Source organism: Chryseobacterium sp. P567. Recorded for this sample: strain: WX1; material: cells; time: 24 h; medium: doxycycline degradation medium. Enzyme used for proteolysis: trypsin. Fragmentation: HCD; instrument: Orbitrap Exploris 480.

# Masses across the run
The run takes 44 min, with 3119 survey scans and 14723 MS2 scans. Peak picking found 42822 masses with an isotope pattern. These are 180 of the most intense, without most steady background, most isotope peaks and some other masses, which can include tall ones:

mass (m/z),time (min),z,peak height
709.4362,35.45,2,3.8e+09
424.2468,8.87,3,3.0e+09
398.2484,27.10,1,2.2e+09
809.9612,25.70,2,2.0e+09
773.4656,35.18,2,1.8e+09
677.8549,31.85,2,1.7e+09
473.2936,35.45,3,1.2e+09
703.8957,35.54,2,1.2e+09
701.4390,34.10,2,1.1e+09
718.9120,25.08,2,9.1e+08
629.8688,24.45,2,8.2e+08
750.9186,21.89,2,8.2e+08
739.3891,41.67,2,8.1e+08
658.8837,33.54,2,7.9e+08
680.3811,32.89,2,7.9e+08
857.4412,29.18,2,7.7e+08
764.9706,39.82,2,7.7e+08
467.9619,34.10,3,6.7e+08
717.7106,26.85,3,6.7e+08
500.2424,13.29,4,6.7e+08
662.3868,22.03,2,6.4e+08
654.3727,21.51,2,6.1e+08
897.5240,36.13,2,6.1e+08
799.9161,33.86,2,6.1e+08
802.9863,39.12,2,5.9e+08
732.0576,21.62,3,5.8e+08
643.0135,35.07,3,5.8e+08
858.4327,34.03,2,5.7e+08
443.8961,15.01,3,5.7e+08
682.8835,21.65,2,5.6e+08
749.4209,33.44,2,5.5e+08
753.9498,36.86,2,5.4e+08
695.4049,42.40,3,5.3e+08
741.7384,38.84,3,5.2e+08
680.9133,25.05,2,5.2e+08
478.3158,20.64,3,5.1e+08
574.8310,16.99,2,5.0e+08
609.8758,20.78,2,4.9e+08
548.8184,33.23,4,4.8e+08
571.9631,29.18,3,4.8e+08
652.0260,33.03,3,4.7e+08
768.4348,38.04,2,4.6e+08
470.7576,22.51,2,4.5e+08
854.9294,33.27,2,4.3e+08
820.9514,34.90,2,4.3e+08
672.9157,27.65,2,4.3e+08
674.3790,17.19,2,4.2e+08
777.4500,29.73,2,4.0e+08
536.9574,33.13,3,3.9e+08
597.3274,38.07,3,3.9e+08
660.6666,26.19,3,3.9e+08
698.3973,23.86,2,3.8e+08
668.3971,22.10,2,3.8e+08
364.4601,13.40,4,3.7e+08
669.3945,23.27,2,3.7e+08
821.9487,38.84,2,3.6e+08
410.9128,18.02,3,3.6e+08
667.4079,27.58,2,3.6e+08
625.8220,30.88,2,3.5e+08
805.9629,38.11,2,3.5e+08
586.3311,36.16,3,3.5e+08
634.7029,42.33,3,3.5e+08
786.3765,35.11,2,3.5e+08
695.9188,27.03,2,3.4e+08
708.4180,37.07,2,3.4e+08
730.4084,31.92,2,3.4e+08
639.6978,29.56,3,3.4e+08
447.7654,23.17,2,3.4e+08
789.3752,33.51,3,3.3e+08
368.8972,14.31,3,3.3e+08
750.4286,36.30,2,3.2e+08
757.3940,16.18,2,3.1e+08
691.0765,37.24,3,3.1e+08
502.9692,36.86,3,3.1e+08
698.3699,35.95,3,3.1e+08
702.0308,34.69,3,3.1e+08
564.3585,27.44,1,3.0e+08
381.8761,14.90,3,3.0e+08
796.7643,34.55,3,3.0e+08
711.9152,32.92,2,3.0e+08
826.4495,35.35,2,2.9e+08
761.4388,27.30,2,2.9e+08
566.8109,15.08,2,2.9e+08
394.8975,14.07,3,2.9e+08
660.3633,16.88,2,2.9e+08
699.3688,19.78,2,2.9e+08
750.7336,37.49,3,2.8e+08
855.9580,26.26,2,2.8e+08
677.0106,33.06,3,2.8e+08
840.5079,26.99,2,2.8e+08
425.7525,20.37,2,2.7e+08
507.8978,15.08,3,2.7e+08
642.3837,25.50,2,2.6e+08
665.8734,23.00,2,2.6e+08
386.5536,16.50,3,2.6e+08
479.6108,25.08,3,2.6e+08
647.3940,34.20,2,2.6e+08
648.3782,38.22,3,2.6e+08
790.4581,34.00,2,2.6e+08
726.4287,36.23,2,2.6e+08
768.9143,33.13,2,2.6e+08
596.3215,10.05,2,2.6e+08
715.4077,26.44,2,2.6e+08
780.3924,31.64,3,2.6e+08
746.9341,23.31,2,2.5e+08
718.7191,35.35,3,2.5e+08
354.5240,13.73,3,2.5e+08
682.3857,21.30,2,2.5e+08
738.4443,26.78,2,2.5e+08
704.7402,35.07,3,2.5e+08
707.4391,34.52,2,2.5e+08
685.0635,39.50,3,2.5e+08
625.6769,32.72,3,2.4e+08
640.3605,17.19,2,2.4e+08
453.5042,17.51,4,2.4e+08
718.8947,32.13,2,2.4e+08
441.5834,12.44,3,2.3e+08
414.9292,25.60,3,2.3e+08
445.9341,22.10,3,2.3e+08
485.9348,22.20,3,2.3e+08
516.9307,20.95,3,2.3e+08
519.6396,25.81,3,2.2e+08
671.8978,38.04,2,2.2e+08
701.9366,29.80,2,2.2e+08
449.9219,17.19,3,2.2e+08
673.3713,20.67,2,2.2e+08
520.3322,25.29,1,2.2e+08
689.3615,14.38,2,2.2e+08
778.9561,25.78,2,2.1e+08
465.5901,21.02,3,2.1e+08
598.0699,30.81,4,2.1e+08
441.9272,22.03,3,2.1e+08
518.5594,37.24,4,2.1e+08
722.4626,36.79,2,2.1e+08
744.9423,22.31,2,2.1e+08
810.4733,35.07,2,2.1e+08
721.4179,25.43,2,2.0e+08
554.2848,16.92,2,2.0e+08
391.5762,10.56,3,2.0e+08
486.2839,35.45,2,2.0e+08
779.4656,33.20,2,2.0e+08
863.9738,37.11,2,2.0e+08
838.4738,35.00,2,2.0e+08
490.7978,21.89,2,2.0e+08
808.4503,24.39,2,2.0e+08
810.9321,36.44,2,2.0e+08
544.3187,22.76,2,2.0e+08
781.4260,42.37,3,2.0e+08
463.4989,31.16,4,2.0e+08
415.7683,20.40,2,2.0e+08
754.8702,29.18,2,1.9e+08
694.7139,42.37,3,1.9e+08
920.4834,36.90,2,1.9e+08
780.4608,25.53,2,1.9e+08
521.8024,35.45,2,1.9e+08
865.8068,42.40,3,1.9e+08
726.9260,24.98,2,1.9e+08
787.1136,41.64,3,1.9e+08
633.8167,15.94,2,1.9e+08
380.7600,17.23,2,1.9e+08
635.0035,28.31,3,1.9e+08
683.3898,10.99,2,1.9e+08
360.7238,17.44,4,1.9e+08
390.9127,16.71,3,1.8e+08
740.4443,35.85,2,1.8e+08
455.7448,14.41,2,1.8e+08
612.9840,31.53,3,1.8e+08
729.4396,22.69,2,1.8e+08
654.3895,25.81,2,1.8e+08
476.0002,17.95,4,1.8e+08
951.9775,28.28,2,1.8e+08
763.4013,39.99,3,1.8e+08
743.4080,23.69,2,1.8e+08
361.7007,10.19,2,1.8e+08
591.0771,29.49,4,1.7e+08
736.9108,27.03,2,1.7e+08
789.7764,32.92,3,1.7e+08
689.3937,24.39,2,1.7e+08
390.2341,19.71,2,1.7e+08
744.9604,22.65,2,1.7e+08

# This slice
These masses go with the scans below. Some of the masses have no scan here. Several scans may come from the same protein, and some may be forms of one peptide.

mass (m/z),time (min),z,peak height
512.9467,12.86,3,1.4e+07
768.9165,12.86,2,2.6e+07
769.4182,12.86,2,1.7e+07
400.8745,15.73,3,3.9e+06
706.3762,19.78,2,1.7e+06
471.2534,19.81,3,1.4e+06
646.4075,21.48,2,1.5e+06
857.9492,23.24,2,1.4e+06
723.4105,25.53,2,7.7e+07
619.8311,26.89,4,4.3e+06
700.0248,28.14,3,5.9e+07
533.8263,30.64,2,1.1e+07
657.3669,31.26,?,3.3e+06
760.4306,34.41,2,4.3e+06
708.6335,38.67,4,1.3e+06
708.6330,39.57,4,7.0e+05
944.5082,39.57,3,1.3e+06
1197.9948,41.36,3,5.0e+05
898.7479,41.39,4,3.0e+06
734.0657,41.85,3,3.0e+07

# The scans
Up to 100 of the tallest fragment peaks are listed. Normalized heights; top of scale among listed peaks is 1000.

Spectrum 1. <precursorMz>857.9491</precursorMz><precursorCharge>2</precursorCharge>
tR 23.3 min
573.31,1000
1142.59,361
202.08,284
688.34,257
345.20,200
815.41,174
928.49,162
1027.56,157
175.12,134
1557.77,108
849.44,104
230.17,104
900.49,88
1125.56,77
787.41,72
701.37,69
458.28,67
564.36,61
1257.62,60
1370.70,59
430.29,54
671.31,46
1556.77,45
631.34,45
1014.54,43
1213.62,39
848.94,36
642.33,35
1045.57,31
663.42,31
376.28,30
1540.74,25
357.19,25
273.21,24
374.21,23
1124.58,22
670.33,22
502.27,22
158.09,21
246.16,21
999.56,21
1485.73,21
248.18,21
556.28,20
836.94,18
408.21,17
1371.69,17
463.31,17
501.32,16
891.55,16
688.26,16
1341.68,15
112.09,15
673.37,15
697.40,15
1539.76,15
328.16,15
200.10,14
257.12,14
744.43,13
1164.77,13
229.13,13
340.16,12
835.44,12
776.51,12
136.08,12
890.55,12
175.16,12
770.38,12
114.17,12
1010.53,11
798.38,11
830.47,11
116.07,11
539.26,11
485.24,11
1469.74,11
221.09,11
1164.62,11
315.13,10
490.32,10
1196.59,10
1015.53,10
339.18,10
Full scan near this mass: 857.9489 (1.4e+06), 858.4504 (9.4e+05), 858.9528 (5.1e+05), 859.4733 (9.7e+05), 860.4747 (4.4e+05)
Annotated peaks: 175.12 y1 +R, 246.16 y2 +A, 374.21 y3 +Q, 502.27 y4 +Q, 688.34 y6 +N(+0.98)A, 787.41 y7 +V, 900.49 y8 +L, 1014.54 y9 +N, 1257.62 y11 +DQ, 1370.70 y12 +I, 345.20 b1 +(+229.16)-D, 458.28 b2 +I, 573.31 b3 +D, 701.37 b4 +Q, 815.41 b5 +N, 928.49 b6 +L, 1027.56 b7 +V, 1142.59 b8 +N(+0.98), 1213.62 b9 +A, 1341.68 b10 +Q, 1469.74 b11 +Q, 158.09 y1-NH3, 229.13 y2-NH3, 357.19 y3-NH3, 485.24 y4-NH3, 556.28 y5-NH3, 671.31 y6-NH3, 770.38 y7-NH3, 798.38 b5-NH3, 1010.53 b7-NH3, 1124.58 b8-H2O, 1125.56 b8-NH3, 1196.59 b9-NH3, 430.29 a2, 673.37 a4, 999.56 a7, 848.94 prec-H2O^2+, 849.44 prec-NH3^2+, 200.10 internal-AQ, 257.12 internal-QQ, 315.13 internal-N(+0.98)AQ, 328.16 internal-AQQ, 112.09 Imm-R-NH3, 230.17 cleaved tag
Call: (+229.16)-DIDQNLVN(+0.98)AQQAR (confidence 75%); something unlisted (confidence 25%)
Protein: DNA topoisomerase 1 (topA, A0A411DNY2, Chryseobacterium indologenes), if the peptide is right

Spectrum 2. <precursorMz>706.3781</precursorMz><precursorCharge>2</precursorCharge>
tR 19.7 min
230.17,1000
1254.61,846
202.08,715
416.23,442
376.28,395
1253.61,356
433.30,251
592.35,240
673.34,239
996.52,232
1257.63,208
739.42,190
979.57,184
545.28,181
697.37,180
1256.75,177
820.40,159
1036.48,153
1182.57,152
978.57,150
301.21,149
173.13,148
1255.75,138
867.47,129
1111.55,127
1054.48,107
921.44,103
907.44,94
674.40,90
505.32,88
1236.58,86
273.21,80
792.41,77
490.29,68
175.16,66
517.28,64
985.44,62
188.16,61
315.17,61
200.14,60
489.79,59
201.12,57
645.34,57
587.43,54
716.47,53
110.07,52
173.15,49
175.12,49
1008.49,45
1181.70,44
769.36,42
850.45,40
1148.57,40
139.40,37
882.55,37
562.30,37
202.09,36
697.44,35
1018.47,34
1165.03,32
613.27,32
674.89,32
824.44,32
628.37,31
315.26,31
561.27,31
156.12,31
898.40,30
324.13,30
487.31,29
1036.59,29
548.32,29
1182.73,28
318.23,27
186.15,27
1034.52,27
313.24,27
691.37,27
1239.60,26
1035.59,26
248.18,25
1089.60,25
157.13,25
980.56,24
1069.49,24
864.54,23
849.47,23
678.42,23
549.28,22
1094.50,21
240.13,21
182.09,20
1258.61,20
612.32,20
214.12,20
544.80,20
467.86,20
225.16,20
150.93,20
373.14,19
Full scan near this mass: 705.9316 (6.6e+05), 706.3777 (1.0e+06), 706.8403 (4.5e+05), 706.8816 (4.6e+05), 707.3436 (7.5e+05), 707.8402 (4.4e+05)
Annotated peaks: 376.28 y1 +K(+229.16), 505.32 y2 +E, 592.35 y3 +S, 739.42 y4 +F, 867.47 y5 +Q, 996.52 y6 +E, 1111.55 y7 +D, 301.21 b1 +(+229.16)-A, 416.23 b2 +D, 545.28 b3 +E, 673.34 b4 +Q, 820.40 b5 +F, 907.44 b6 +S, 1036.48 b7 +E, 487.31 y2-H2O, 849.47 y5-H2O, 850.45 y5-NH3, 1018.47 b7-H2O, 273.21 a1, 517.28 a3, 645.34 a4, 792.41 a5, 1008.49 a7, 697.37 prec-H2O^2+, 373.14 internal-DEQ, 230.17 cleaved tag
Call: (+229.16)-ADEQFSEK(+229.16) (confidence 99%)
Protein: DUF1016 domain-containing protein (EU348_14860, A0A411DPY4, Chryseobacterium indologenes)

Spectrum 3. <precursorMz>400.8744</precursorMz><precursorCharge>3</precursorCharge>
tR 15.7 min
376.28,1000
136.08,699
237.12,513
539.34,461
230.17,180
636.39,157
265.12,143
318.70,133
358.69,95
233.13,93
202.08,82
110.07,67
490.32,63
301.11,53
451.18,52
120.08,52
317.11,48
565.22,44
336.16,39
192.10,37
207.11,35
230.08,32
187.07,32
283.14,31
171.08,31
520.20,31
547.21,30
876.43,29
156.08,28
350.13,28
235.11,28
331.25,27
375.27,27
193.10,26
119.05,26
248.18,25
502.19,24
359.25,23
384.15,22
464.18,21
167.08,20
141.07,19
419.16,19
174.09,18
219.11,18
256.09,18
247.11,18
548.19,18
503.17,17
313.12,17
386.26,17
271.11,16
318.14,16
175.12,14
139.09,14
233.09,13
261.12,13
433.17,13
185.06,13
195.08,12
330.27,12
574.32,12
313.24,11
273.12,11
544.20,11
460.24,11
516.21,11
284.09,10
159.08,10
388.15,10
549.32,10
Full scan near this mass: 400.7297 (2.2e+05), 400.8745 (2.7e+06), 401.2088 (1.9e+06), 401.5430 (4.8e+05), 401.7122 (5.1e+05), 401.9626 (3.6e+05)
Annotated peaks: 376.28 y1 +K(+229.16), 539.34 y2 +Y, 636.39 y3 +P, 318.70 y3^2+, 265.12 b2 +TY, 336.16 b3 +A, 451.18 b4 +D, 565.22 b5 +N, 359.25 y1-NH3, 460.24 y6-NH3^2+, 247.11 b2-H2O, 318.14 b3-H2O, 433.17 b4-H2O, 547.21 b5-H2O, 237.12 a2, 159.08 internal-AD-CO, 187.07 internal-AD, 207.11 internal-YA-CO, 230.08 internal-DN, 233.13 internal-PY-CO, 235.11 internal-YA, 261.12 internal-PY, 301.11 internal-ADN, 350.13 internal-YAD, 464.18 internal-YADN, 136.08 Imm-Y, 230.17 cleaved tag
Call: TYADNPYK(+229.16) (confidence 99%)
Protein: Threonine--tRNA ligase (thrS, A0A411DN11, Chryseobacterium indologenes)

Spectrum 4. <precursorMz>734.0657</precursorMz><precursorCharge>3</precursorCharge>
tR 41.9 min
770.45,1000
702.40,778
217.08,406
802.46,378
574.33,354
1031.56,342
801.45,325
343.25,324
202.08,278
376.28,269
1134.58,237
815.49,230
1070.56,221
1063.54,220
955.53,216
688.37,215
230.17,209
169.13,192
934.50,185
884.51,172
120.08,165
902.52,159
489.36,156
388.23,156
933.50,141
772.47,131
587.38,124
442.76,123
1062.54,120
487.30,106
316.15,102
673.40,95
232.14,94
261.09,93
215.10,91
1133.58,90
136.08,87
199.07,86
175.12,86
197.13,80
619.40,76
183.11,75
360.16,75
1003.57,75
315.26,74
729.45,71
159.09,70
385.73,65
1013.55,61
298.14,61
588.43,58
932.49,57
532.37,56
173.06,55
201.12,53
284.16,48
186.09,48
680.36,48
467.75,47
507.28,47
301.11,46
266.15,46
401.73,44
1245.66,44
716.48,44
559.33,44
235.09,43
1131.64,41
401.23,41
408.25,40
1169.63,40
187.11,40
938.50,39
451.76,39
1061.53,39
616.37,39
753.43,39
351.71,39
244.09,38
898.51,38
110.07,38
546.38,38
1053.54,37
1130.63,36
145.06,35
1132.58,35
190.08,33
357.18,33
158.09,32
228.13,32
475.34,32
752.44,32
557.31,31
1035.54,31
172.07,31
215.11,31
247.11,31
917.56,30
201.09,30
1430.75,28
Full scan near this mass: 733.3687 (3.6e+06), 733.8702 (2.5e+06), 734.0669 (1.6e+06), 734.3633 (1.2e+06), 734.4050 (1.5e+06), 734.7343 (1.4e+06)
Annotated peaks: 175.12 y1 +R, 232.14 y2 +G, 388.23 y4 +GV, 487.30 y5 +V, 574.33 y6 +S, 673.40 y7 +V, 770.45 y8 +P, 385.73 y8^2+, 898.51 y9 +Q, 955.53 y10 +G, 1070.56 y11 +D, 1169.63 y12 +V, 343.25 b1 +(+229.16)-L, 587.38 b3 +PF, 702.40 b4 +D, 815.49 b5 +L, 902.52 b6 +S, 1031.56 b7 +E, 1130.63 b8 +V, 1245.66 b9 +D, 1430.75 b11 +GQ, 158.09 y1-NH3, 215.11 y2-NH3, 557.31 y6-NH3, 752.44 y8-H2O, 753.43 y8-NH3, 938.50 y10-NH3, 1053.54 y11-NH3, 884.51 b6-H2O, 1013.55 b7-H2O, 315.26 a1, 1003.57 a7, 145.06 internal-DG-CO, 169.13 internal-PV-CO, 173.06 internal-DG, 183.11 internal-LS-H2O, 186.09 internal-GQ, 187.11 internal-VS, 197.13 internal-PV, 199.07 internal-SE-H2O, 201.12 internal-LS, 215.10 internal-VD, 217.08 internal-SE, 266.15 internal-PVS-H2O, 284.16 internal-PVS, 298.14 internal-DLS-H2O, 301.11 internal-DGQ, 316.15 internal-DLS, 360.16 internal-PFD, 120.08 Imm-F, 230.17 cleaved tag, 1131.64 b8 13C
Call: (+229.16)-LPFDLSEVDGQPVSVGVGR (confidence 99%)
Protein: DNA topoisomerase 1 (topA, A0A411DNY2, Chryseobacterium indologenes)

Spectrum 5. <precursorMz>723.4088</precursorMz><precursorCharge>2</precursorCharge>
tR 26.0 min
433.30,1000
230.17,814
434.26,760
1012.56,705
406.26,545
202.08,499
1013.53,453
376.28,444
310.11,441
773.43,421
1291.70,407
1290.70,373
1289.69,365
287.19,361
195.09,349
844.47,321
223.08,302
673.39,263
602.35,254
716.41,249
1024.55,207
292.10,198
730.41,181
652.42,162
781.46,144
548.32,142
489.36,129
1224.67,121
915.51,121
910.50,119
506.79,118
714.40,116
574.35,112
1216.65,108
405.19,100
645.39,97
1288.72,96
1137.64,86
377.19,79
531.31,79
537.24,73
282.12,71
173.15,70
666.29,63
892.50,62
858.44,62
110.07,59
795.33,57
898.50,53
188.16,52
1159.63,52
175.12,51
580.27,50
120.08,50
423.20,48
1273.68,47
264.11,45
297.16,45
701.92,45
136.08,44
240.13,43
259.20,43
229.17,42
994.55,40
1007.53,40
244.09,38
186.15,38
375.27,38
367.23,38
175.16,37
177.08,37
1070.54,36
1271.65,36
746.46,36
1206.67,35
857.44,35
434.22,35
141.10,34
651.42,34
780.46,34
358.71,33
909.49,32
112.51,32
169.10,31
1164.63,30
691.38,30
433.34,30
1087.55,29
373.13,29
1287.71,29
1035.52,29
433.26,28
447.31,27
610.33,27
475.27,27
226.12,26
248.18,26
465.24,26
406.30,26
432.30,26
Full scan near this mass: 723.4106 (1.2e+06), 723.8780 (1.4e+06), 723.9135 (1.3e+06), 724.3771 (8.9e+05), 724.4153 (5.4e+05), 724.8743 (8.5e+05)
Annotated peaks: 376.28 y1 +K(+229.16), 433.30 y2 +G, 548.32 y3 +D, 716.41 y5 +PA, 358.71 y5^2+, 773.43 y6 +G, 844.47 y7 +A, 915.51 y8 +A, 1012.56 y9 +P, 506.79 y9^2+, 1159.63 y10 +F, 287.19 b1 +(+229.16)-G, 434.26 b2 +F, 531.31 b3 +P, 602.35 b4 +A, 673.39 b5 +A, 730.41 b6 +G, 898.50 b8 +PA, 1013.53 b9 +D, 994.55 y9-H2O, 259.20 a1, 406.26 a2, 574.35 a4, 645.39 a5, 714.40 prec-H2O^2+, 141.10 internal-PA-CO, 169.10 internal-PA, 226.12 internal-AGP, 240.13 internal-PAA, 244.09 internal-ADG, 297.16 internal-PAAG, 465.24 internal-PAAGPA, 120.08 Imm-F, 230.17 cleaved tag
Call: (+229.16)-GFPAAGPADGK(+229.16) (confidence 99%)
Protein: T9SS type A sorting domain-containing protein (EU348_09295, A0A411DLX3, Chryseobacterium indologenes)

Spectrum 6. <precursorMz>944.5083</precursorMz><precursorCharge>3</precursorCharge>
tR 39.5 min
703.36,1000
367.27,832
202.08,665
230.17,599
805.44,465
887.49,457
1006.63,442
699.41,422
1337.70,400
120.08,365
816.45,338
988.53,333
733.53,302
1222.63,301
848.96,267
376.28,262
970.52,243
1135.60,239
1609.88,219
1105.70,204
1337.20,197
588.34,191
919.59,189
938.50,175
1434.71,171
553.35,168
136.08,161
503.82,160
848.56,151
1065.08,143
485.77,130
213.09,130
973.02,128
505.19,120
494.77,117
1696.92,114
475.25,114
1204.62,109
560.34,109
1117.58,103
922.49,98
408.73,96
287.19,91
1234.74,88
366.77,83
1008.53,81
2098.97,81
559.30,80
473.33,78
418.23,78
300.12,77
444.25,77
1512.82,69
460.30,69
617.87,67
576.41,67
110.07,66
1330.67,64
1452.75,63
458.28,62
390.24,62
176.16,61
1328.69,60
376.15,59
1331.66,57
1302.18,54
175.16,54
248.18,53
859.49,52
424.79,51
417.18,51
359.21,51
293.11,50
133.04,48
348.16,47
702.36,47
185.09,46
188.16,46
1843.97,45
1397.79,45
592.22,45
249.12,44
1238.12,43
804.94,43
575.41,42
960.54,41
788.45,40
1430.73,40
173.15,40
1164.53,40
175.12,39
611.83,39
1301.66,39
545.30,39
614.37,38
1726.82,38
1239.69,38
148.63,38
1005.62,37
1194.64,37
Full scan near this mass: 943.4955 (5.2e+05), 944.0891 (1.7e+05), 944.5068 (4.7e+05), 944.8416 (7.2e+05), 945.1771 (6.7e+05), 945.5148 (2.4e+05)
Annotated peaks: 376.28 y1 +K(+229.16), 733.53 y2 +K(+229.16), 367.27 y2^2+, 848.56 y3 +D, 424.79 y3^2+, 919.59 y4 +A, 460.30 y4^2+, 1006.63 y5 +S, 503.82 y5^2+, 1105.70 y6 +V, 553.35 y6^2+, 1234.74 y7 +E, 617.87 y7^2+, 1397.79 y8 +Y, 699.41 y8^2+, 1512.82 y9 +D, 1609.88 y10 +P, 805.44 y10^2+, 1696.92 y11 +S, 848.96 y11^2+, 1843.97 y12 +F, 922.49 y12^2+, 973.02 y13^2+ +T, 1008.53 y14^2+ +A, 1065.08 y15^2+ +L, 287.19 b1 +(+229.16)-G, 418.23 b2 +M, 475.25 b3 +G, 588.34 b4 +I, 703.36 b5 +D, 816.45 b6 +L, 887.49 b7 +A, 988.53 b8 +T, 1135.60 b9 +F, 1222.63 b10 +S, 1434.71 b12 +PD, 1726.82 b14 +YE, 2098.97 b18, 970.52 b8-H2O, 1117.58 b9-H2O, 1204.62 b10-H2O, 1301.66 b11-H2O, 390.24 a2, 560.34 a4, 788.45 a6, 859.49 a7, 960.54 a8, 1194.64 a10, 938.50 prec-H2O^3+, 185.09 internal-SP, 213.09 internal-PD, 249.12 internal-TF, 293.11 internal-YE, 300.12 internal-SPD, 376.15 internal-PDY, 417.18 internal-MGID, 505.19 internal-PDYE, 120.08 Imm-F, 136.08 Imm-Y, 230.17 cleaved tag
Call: (+229.16)-GMGIDLATFSPDYEVSADK(+229.16)K(+229.16) (confidence 99%)
Protein: DNA topoisomerase 1 (topA, A0A411DNY2, Chryseobacterium indologenes)

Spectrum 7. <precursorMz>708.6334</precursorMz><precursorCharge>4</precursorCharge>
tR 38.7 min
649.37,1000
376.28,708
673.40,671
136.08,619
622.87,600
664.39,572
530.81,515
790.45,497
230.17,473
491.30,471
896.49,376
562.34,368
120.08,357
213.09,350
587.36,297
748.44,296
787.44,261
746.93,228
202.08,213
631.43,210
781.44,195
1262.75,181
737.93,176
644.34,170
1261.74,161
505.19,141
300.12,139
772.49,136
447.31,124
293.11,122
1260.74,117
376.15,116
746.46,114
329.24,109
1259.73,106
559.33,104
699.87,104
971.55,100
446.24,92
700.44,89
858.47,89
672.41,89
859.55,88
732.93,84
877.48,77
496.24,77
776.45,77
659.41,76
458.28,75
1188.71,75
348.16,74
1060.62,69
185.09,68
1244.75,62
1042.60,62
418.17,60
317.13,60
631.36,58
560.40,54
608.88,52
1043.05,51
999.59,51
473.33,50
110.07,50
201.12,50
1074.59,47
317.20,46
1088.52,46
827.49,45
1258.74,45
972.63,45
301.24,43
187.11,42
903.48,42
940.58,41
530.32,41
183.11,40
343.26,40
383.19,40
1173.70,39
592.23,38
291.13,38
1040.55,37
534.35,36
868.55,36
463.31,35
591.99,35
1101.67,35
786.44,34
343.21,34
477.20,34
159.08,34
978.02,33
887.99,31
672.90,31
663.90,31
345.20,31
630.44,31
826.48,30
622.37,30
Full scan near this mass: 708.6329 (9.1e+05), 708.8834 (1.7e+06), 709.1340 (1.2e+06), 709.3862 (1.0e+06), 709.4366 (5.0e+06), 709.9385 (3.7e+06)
Annotated peaks: 376.28 y1 +K(+229.16), 491.30 y2 +D, 562.34 y3 +A, 649.37 y4 +S, 748.44 y5 +V, 877.48 y6 +E, 1040.55 y7 +Y, 1060.62 b6, 530.81 b6^2+, 1173.70 b7 +L, 587.36 b7^2+, 1244.75 b8 +A, 622.87 b8^2+, 673.40 b9^2+ +T, 746.93 b10^2+ +F, 790.45 b11^2+ +S, 896.49 b13^2+ +PD, 978.02 b14^2+ +Y, 631.36 y4-H2O, 664.39 b9-H2O^2+, 737.93 b10-H2O^2+, 781.44 b11-H2O^2+, 159.08 internal-SA, 185.09 internal-SP, 187.11 internal-VS, 213.09 internal-PD, 293.11 internal-YE, 300.12 internal-SPD, 376.15 internal-PDY, 505.19 internal-PDYE, 120.08 Imm-F, 136.08 Imm-Y, 230.17 cleaved tag
Call: (+229.16)-K(+229.16)GMGIDLATFSPDYEVSADK(+229.16) (confidence 99%)
Protein: DNA topoisomerase 1 (topA, A0A411DNY2, Chryseobacterium indologenes)

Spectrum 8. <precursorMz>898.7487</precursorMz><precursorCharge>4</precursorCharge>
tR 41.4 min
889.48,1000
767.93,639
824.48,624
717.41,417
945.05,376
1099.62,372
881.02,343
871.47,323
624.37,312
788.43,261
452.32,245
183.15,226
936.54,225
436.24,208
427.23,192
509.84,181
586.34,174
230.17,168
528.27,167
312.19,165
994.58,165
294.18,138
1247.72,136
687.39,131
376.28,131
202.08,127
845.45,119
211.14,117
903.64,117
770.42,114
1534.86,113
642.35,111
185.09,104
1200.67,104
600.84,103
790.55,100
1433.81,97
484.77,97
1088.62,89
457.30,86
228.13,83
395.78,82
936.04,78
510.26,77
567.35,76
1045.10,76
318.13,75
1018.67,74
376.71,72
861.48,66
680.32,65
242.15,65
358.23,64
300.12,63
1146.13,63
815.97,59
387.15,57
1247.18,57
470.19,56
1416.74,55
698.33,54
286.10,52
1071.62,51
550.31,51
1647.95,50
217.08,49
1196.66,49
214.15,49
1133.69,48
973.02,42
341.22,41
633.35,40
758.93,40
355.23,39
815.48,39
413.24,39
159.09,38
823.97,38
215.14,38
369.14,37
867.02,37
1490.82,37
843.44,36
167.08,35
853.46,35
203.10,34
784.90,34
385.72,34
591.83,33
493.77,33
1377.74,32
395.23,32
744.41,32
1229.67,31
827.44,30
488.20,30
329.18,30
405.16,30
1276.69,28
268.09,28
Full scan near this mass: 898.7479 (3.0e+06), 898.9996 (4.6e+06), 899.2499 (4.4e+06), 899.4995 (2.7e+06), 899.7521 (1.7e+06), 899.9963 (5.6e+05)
Annotated peaks: 376.28 y1 +K(+229.16), 790.55 y3 +GK(+229.16), 395.78 y3^2+, 903.64 y4 +L, 452.32 y4^2+, 1018.67 y5 +D, 509.84 y5^2+, 1133.69 y6 +D, 567.35 y6^2+, 624.37 y7^2+ +N, 1433.81 y8 +W, 717.41 y8^2+, 1534.86 y9 +T, 767.93 y9^2+, 1647.95 y10 +L, 824.48 y10^2+, 881.02 y11^2+ +L, 945.05 y12^2+ +Q, 994.58 y13^2+ +V, 1045.10 y14^2+ +T, 1088.62 y15^2+ +S, 1146.13 y16^2+ +D, 1196.66 y17^2+ +T, 1247.18 y18^2+ +T, 358.23 b1 +(+229.16)-Q, 457.30 b2 +V, 586.34 b3 +E, 687.39 b4 +T, 788.43 b5 +T, 889.48 b6 +T, 1099.62 b8 +PI, 1200.67 b9 +T, 1416.74 b11 +TD, 758.93 y9-H2O^2+, 815.48 y10-H2O^2+, 815.97 y10-NH3^2+, 936.04 y12-H2O^2+, 936.54 y12-NH3^2+, 770.42 b5-H2O, 871.47 b6-H2O, 861.48 a6, 1071.62 a8, 183.15 internal-PI-CO, 185.09 internal-TT-H2O, 203.10 internal-TT, 211.14 internal-PI, 214.15 internal-QL-CO, 215.14 internal-IT, 217.08 internal-TD, 228.13 internal-VQ, 242.15 internal-QL, 294.18 internal-TPI-H2O, 300.12 internal-TTD-H2O, 312.19 internal-TPI, 318.13 internal-TTD, 329.18 internal-TVQ, 341.22 internal-VQL, 355.23 internal-QLL, 405.16 internal-TTDS, 413.24 internal-TTPI, 528.27 internal-PITTD, 159.09 Imm-W, 230.17 cleaved tag
Call: (+229.16)-QVETTTPITTDSTVQLLTWNDDLGK(+229.16)K(+229.16) (confidence 99%)
Protein: Threonine--tRNA ligase (thrS, A0A411DN11, Chryseobacterium indologenes)

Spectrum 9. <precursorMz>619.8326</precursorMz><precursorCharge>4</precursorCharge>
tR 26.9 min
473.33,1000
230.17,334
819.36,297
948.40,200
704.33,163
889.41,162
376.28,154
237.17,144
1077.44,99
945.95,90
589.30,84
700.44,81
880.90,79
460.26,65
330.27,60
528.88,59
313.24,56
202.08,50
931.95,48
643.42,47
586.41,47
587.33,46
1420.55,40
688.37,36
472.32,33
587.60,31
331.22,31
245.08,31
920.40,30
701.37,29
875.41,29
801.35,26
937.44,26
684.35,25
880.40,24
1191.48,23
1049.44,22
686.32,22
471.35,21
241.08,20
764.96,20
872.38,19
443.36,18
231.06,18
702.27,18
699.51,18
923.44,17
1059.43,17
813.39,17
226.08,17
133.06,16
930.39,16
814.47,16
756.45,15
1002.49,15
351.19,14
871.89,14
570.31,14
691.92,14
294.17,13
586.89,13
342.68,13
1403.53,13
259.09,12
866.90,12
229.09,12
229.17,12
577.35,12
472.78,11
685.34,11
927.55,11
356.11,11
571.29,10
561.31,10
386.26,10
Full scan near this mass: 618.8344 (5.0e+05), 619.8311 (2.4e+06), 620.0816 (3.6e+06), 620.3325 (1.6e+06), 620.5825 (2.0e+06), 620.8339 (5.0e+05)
Annotated peaks: 376.28 y1 +K(+229.16), 473.33 y2 +P, 237.17 y2^2+, 586.41 y3 +L, 528.88 y5^2+ +K(+229.16)L, 331.22 b1 +(+229.16)-T, 460.26 b2 +E, 1420.55 b10, 889.41 b11^2+ +K(+229.16), 945.95 b12^2+ +L, 1002.49 b13^2+ +L, 1403.53 b10-NH3, 880.40 b11-H2O^2+, 880.90 b11-NH3^2+, 937.44 b12-NH3^2+, 229.09 internal-NN, 231.06 internal-DD, 241.08 internal-EE-H2O, 245.08 internal-ED, 259.09 internal-EE, 443.36 internal-K(+229.16)L-CO, 471.35 internal-K(+229.16)L, 230.17 cleaved tag
Call: (+229.16)-TEDDDEENNEK(+229.16)LLPK(+229.16) (confidence 75%); something unlisted (confidence 25%)
Protein: a variant or close relative of DNA topoisomerase 1 (topA, A0A411DNY2, Chryseobacterium indologenes), if the peptide is right

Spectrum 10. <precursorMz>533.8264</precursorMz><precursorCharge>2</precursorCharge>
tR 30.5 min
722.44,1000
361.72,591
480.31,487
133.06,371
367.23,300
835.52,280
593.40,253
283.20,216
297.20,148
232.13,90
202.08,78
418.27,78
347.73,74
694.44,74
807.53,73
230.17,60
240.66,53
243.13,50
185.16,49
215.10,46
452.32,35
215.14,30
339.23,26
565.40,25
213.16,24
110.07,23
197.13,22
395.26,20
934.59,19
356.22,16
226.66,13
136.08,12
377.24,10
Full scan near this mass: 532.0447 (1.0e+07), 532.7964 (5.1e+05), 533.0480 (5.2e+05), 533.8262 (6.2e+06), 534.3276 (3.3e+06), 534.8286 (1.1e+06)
Annotated peaks: none made
Call: unassigned

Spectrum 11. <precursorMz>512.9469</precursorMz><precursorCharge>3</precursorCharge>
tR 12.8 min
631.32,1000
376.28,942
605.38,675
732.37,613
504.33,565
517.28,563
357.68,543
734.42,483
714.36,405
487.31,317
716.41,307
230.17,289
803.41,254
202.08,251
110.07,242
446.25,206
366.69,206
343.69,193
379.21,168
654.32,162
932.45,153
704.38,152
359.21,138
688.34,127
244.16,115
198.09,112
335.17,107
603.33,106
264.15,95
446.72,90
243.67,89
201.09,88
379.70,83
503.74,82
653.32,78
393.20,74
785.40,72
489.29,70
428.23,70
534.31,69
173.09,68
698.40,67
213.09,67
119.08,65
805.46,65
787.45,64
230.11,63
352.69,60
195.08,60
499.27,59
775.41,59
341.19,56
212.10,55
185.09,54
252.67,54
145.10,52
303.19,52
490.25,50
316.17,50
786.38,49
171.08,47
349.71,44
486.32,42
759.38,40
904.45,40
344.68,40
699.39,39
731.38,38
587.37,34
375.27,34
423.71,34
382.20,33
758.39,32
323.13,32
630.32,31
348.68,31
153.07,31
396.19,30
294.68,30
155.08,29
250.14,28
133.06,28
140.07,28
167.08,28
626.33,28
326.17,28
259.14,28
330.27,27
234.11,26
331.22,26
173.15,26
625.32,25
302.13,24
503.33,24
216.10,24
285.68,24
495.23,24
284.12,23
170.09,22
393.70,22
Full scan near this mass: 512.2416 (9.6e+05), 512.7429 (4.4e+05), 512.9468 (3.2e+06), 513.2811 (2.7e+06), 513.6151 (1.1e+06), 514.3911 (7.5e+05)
Annotated peaks: 376.28 y1 +K(+229.16), 504.33 y2 +Q, 252.67 y2^2+, 605.38 y3 +T, 303.19 y3^2+, 734.42 y4 +E, 805.46 y5 +A, 359.21 b1 +(+229.16)-E, 446.25 b2 +S, 517.28 b3 +A, 631.32 b4 +N, 732.37 b5 +T, 803.41 b6 +A, 932.45 b7 +E, 486.32 y2-H2O, 487.31 y2-NH3, 244.16 y2-NH3^2+, 587.37 y3-H2O, 294.68 y3-NH3^2+, 716.41 y4-H2O, 787.45 y5-H2O, 428.23 b2-H2O, 499.27 b3-H2O, 714.36 b5-H2O, 785.40 b6-H2O, 786.38 b6-NH3, 331.22 a1, 489.29 a3, 603.33 a4, 704.38 a5, 775.41 a6, 904.45 a7, 145.10 internal-TA-CO, 155.08 internal-TA-H2O, 173.09 internal-TA, 198.09 internal-NT-H2O, 201.09 internal-AE, 212.10 internal-TQ-H2O, 216.10 internal-NT, 230.11 internal-TQ, 284.12 internal-TAE-H2O, 302.13 internal-TAE, 230.17 cleaved tag
Call: (+229.16)-ESANTAETQK(+229.16) (confidence 99%)
Protein: Uncharacterized protein (EU348_10955, A0A411DMX6, Chryseobacterium indologenes)

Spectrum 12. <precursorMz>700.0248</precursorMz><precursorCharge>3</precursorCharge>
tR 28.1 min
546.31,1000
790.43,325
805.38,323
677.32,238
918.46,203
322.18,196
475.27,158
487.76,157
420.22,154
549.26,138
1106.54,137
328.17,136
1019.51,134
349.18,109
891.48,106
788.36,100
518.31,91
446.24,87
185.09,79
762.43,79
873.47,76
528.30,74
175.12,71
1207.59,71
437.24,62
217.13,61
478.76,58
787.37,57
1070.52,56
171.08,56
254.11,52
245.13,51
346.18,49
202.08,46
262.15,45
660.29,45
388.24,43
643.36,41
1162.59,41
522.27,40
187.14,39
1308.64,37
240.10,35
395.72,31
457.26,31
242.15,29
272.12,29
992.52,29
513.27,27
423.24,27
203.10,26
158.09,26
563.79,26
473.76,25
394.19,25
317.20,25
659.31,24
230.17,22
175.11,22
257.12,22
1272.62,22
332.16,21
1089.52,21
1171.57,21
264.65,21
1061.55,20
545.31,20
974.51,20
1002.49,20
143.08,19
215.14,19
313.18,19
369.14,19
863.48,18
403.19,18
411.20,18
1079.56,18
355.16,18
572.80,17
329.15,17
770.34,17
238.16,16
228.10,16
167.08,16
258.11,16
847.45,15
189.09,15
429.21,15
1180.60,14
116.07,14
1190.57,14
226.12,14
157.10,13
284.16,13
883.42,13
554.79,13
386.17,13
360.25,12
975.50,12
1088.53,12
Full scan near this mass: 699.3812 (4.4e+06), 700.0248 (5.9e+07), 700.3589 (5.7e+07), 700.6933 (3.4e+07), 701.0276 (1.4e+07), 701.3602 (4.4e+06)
Annotated peaks: 175.12 y1 +R, 262.15 y2 +S, 349.18 y3 +S, 420.22 y4 +A, 549.26 y5 +E, 677.32 y6 +Q, 805.38 y7 +Q, 403.19 y7^2+, 918.46 y8 +L, 1019.51 y9 +T, 1106.54 y10 +S, 1207.59 y11 +T, 1308.64 y12 +T, 317.20 b1 +(+229.16)-S, 388.24 b2 +A, 475.27 b3 +S, 546.31 b4 +A, 643.36 b5 +P, 790.43 b6 +F, 891.48 b7 +T, 992.52 b8 +T, 1079.56 b9 +S, 1180.60 b10 +T, 158.09 y1-NH3, 245.13 y2-NH3, 332.16 y3-NH3, 659.31 y6-H2O, 660.29 y6-NH3, 787.37 y7-H2O, 788.36 y7-NH3, 394.19 y7-H2O^2+, 1002.49 y9-NH3, 1088.53 y10-H2O, 1089.52 y10-NH3, 1190.57 y11-NH3, 457.26 b3-H2O, 528.30 b4-H2O, 873.47 b7-H2O, 974.51 b8-H2O, 1061.55 b9-H2O, 1162.59 b10-H2O, 360.25 a2, 518.31 a4, 762.43 a6, 863.48 a7, 171.08 internal-TS-H2O, 175.11 internal-TT-CO, 185.09 internal-TT-H2O, 187.14 internal-TL-CO, 189.09 internal-TS, 203.10 internal-TT, 215.14 internal-TL, 240.10 internal-QE-H2O, 242.15 internal-LQ, 257.12 internal-QQ, 258.11 internal-QE, 328.17 internal-PFT-H2O, 329.15 internal-QEA, 346.18 internal-PFT, 386.17 internal-QQE, 230.17 cleaved tag
Call: (+229.16)-SASAPFTTSTLQQEASSR (confidence 99%)
Protein: DNA topoisomerase 1 (topA, A0A411DNY2, Chryseobacterium indologenes)

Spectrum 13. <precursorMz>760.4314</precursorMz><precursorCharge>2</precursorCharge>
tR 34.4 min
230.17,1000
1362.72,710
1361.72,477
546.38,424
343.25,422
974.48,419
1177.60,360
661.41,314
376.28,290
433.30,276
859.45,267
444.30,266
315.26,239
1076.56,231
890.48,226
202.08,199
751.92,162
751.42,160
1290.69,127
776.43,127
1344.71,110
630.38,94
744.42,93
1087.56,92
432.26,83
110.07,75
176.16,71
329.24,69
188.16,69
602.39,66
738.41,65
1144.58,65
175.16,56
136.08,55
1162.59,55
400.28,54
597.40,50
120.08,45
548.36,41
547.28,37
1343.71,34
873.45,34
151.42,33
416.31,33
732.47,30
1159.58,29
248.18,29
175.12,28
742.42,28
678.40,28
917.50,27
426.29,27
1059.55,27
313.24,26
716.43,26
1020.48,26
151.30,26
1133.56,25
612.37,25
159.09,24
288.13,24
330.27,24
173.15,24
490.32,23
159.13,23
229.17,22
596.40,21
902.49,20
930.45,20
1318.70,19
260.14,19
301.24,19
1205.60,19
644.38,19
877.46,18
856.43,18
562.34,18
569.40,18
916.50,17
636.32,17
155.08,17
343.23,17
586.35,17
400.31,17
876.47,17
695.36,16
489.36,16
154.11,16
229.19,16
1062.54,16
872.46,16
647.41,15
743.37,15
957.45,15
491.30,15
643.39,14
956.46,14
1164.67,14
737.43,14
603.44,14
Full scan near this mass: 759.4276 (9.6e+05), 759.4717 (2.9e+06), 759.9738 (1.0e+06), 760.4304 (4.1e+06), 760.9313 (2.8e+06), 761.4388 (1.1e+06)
Annotated peaks: 376.28 y1 +K(+229.16), 433.30 y2 +G, 546.38 y3 +L, 661.41 y4 +D, 776.43 y5 +D, 890.48 y6 +N, 1076.56 y7 +W, 1177.60 y8 +T, 343.25 b1 +(+229.16)-L, 444.30 b2 +T, 630.38 b3 +W, 744.42 b4 +N, 859.45 b5 +D, 974.48 b6 +D, 1087.56 b7 +L, 1144.58 b8 +G, 643.39 y4-H2O, 644.38 y4-NH3, 872.46 y6-H2O, 873.45 y6-NH3, 426.29 b2-H2O, 612.37 b3-H2O, 956.46 b6-H2O, 957.45 b6-NH3, 315.26 a1, 416.31 a2, 602.39 a3, 716.43 a4, 751.42 prec-H2O^2+, 751.92 prec-NH3^2+, 260.14 internal-TW-CO, 288.13 internal-TW, 159.09 Imm-W, 230.17 cleaved tag
Call: (+229.16)-LTWNDDLGK(+229.16) (confidence 99%)
Protein: Threonine--tRNA ligase (thrS, A0A411DN11, Chryseobacterium indologenes)

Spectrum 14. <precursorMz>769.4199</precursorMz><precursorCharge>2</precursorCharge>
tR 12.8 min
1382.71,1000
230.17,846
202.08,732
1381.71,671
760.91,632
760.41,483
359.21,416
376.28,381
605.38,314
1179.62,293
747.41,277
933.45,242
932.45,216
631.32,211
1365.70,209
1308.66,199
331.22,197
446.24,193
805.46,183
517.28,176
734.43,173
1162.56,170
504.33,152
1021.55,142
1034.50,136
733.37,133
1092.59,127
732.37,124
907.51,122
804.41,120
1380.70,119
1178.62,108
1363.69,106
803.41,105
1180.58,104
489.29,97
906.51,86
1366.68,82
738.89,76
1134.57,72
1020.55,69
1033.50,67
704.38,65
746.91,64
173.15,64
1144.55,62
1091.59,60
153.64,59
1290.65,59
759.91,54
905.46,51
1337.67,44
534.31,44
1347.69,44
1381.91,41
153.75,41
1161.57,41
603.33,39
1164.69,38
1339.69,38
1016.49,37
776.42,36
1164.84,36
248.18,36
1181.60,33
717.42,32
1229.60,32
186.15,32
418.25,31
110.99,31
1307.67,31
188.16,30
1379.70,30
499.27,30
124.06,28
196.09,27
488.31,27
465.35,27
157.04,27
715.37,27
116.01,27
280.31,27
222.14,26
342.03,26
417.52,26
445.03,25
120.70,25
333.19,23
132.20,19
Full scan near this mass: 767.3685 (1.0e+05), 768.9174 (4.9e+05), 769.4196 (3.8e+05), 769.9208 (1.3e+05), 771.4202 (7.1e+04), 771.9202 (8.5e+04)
Annotated peaks: 376.28 y1 +K(+229.16), 504.33 y2 +Q, 605.38 y3 +T, 734.43 y4 +E, 805.46 y5 +A, 906.51 y6 +T, 1020.55 y7 +N, 1091.59 y8 +A, 1178.62 y9 +S, 359.21 b1 +(+229.16)-E, 446.24 b2 +S, 517.28 b3 +A, 631.32 b4 +N, 732.37 b5 +T, 803.41 b6 +A, 932.45 b7 +E, 1033.50 b8 +T, 499.27 b3-H2O, 331.22 a1, 418.25 a2, 489.29 a3, 603.33 a4, 704.38 a5, 759.91 prec-H2O^2+, 230.17 cleaved tag, 733.37 b5 13C, 760.41 prec-H2O^2+ 13C, 804.41 b6 13C, 907.51 y6 13C, 933.45 b7 13C, 1021.55 y7 13C, 1034.50 b8 13C, 1092.59 y8 13C, 1179.62 y9 13C
Call: (+229.16)-ESANTAETQK(+229.16) via the M+1 peak (confidence 99%)
Protein: Uncharacterized protein (EU348_10955, A0A411DMX6, Chryseobacterium indologenes)

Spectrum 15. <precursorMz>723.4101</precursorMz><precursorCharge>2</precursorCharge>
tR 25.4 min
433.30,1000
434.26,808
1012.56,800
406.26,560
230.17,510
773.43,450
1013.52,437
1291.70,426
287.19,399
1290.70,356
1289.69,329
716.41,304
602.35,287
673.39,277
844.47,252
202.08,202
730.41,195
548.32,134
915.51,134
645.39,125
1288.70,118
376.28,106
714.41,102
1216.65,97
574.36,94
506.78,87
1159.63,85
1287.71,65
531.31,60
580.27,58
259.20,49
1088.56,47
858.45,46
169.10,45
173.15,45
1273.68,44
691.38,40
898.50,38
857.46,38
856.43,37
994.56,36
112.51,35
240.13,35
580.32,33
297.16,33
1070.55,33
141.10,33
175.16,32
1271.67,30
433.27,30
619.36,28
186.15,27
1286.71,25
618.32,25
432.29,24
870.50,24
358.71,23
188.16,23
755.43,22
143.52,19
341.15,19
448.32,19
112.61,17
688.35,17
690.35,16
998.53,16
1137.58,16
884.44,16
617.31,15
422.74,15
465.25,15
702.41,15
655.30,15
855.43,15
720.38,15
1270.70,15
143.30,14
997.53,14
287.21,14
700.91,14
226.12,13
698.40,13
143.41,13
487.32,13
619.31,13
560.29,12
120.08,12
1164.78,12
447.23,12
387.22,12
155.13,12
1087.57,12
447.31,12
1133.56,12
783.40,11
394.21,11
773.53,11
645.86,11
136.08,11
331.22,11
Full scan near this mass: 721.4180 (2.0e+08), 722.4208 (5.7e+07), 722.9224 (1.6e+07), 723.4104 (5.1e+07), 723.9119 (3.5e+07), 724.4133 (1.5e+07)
The same precursor as scan 5. The peaks in common include scan 5's y5, y5^2+, y6, y7, y8, y9, y9^2+ and y10.
Annotated peaks: 376.28 y1 +K(+229.16), 433.30 y2 +G, 548.32 y3 +D, 619.36 y4 +A, 716.41 y5 +P, 358.71 y5^2+, 773.43 y6 +G, 387.22 y6^2+, 844.47 y7 +A, 422.74 y7^2+, 915.51 y8 +A, 1012.56 y9 +P, 506.78 y9^2+, 1159.63 y10 +F, 580.32 y10^2+, 287.19 b1 +(+229.16)-G, 434.26 b2 +F, 531.31 b3 +P, 602.35 b4 +A, 673.39 b5 +A, 730.41 b6 +G, 898.50 b8 +PA, 1013.52 b9 +D, 1070.55 b10 +G, 698.40 y5-H2O, 755.43 y6-H2O, 994.56 y9-H2O, 259.20 a1, 406.26 a2, 574.36 a4, 645.39 a5, 702.41 a6, 870.50 a8, 714.41 prec-H2O^2+, 141.10 internal-PA-CO, 169.10 internal-PA, 226.12 internal-AGP, 240.13 internal-PAA, 297.16 internal-PAAG, 341.15 internal-GPAD, 394.21 internal-PAAGP, 465.25 internal-PAAGPA, 120.08 Imm-F, 230.17 cleaved tag
Call: (+229.16)-GFPAAGPADGK(+229.16) (confidence 99%)
Protein: T9SS type A sorting domain-containing protein (EU348_09295, A0A411DLX3, Chryseobacterium indologenes)

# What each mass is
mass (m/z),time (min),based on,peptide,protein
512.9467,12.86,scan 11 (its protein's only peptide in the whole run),(+229.16)-ESANTAETQK(+229.16),Uncharacterized protein (A0A411DMX6) (rests on one peptide)
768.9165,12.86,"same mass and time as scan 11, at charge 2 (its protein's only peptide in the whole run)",(+229.16)-ESANTAETQK(+229.16),Uncharacterized protein (A0A411DMX6) (rests on one peptide)
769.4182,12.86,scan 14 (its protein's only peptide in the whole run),(+229.16)-ESANTAETQK(+229.16) via the M+1 peak,Uncharacterized protein (A0A411DMX6) (rests on one peptide)
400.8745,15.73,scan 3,TYADNPYK(+229.16),thrS
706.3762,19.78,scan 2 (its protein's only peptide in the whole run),(+229.16)-ADEQFSEK(+229.16),DUF1016 domain-containing protein (A0A411DPY4) (rests on one peptide)
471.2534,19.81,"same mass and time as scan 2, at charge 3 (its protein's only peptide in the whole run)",(+229.16)-ADEQFSEK(+229.16),DUF1016 domain-containing protein (A0A411DPY4) (rests on one peptide)
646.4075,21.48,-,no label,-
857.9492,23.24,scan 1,(+229.16)-DIDQNLVN(+0.98)AQQAR (uncertain),"topA, if the peptide is right"
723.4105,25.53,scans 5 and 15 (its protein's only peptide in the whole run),(+229.16)-GFPAAGPADGK(+229.16),T9SS type A sorting domain-containing protein (A0A411DLX3) (rests on one peptide)
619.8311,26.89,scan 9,(+229.16)-TEDDDEENNEK(+229.16)LLPK(+229.16) (uncertain),"a variant or close relative of topA, if the peptide is right"
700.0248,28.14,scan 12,(+229.16)-SASAPFTTSTLQQEASSR,topA
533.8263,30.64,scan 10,no label,-
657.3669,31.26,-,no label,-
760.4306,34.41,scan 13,(+229.16)-LTWNDDLGK(+229.16),thrS
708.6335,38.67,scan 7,(+229.16)-K(+229.16)GMGIDLATFSPDYEVSADK(+229.16),topA
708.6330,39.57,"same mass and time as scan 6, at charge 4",(+229.16)-GMGIDLATFSPDYEVSADK(+229.16)K(+229.16),topA
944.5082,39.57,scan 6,(+229.16)-GMGIDLATFSPDYEVSADK(+229.16)K(+229.16),topA
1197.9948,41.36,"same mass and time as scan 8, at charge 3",(+229.16)-QVETTTPITTDSTVQLLTWNDDLGK(+229.16)K(+229.16),thrS
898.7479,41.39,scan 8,(+229.16)-QVETTTPITTDSTVQLLTWNDDLGK(+229.16)K(+229.16),thrS
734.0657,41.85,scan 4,(+229.16)-LPFDLSEVDGQPVSVGVGR,topA

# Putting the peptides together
- Scans 3, 8 and 13: 3 peptides of Threonine--tRNA ligase (thrS, A0A411DN11, Chryseobacterium indologenes). These scans cover residues 44-69 and 148-155 of its 639 residues.
- Scans 4, 6, 7 and 12: 4 peptides of DNA topoisomerase 1 (topA, A0A411DNY2, Chryseobacterium indologenes). These scans cover residues 40-60, 243-260 and 645-663 of its 858 residues. Scans 1 and 9 may belong here too.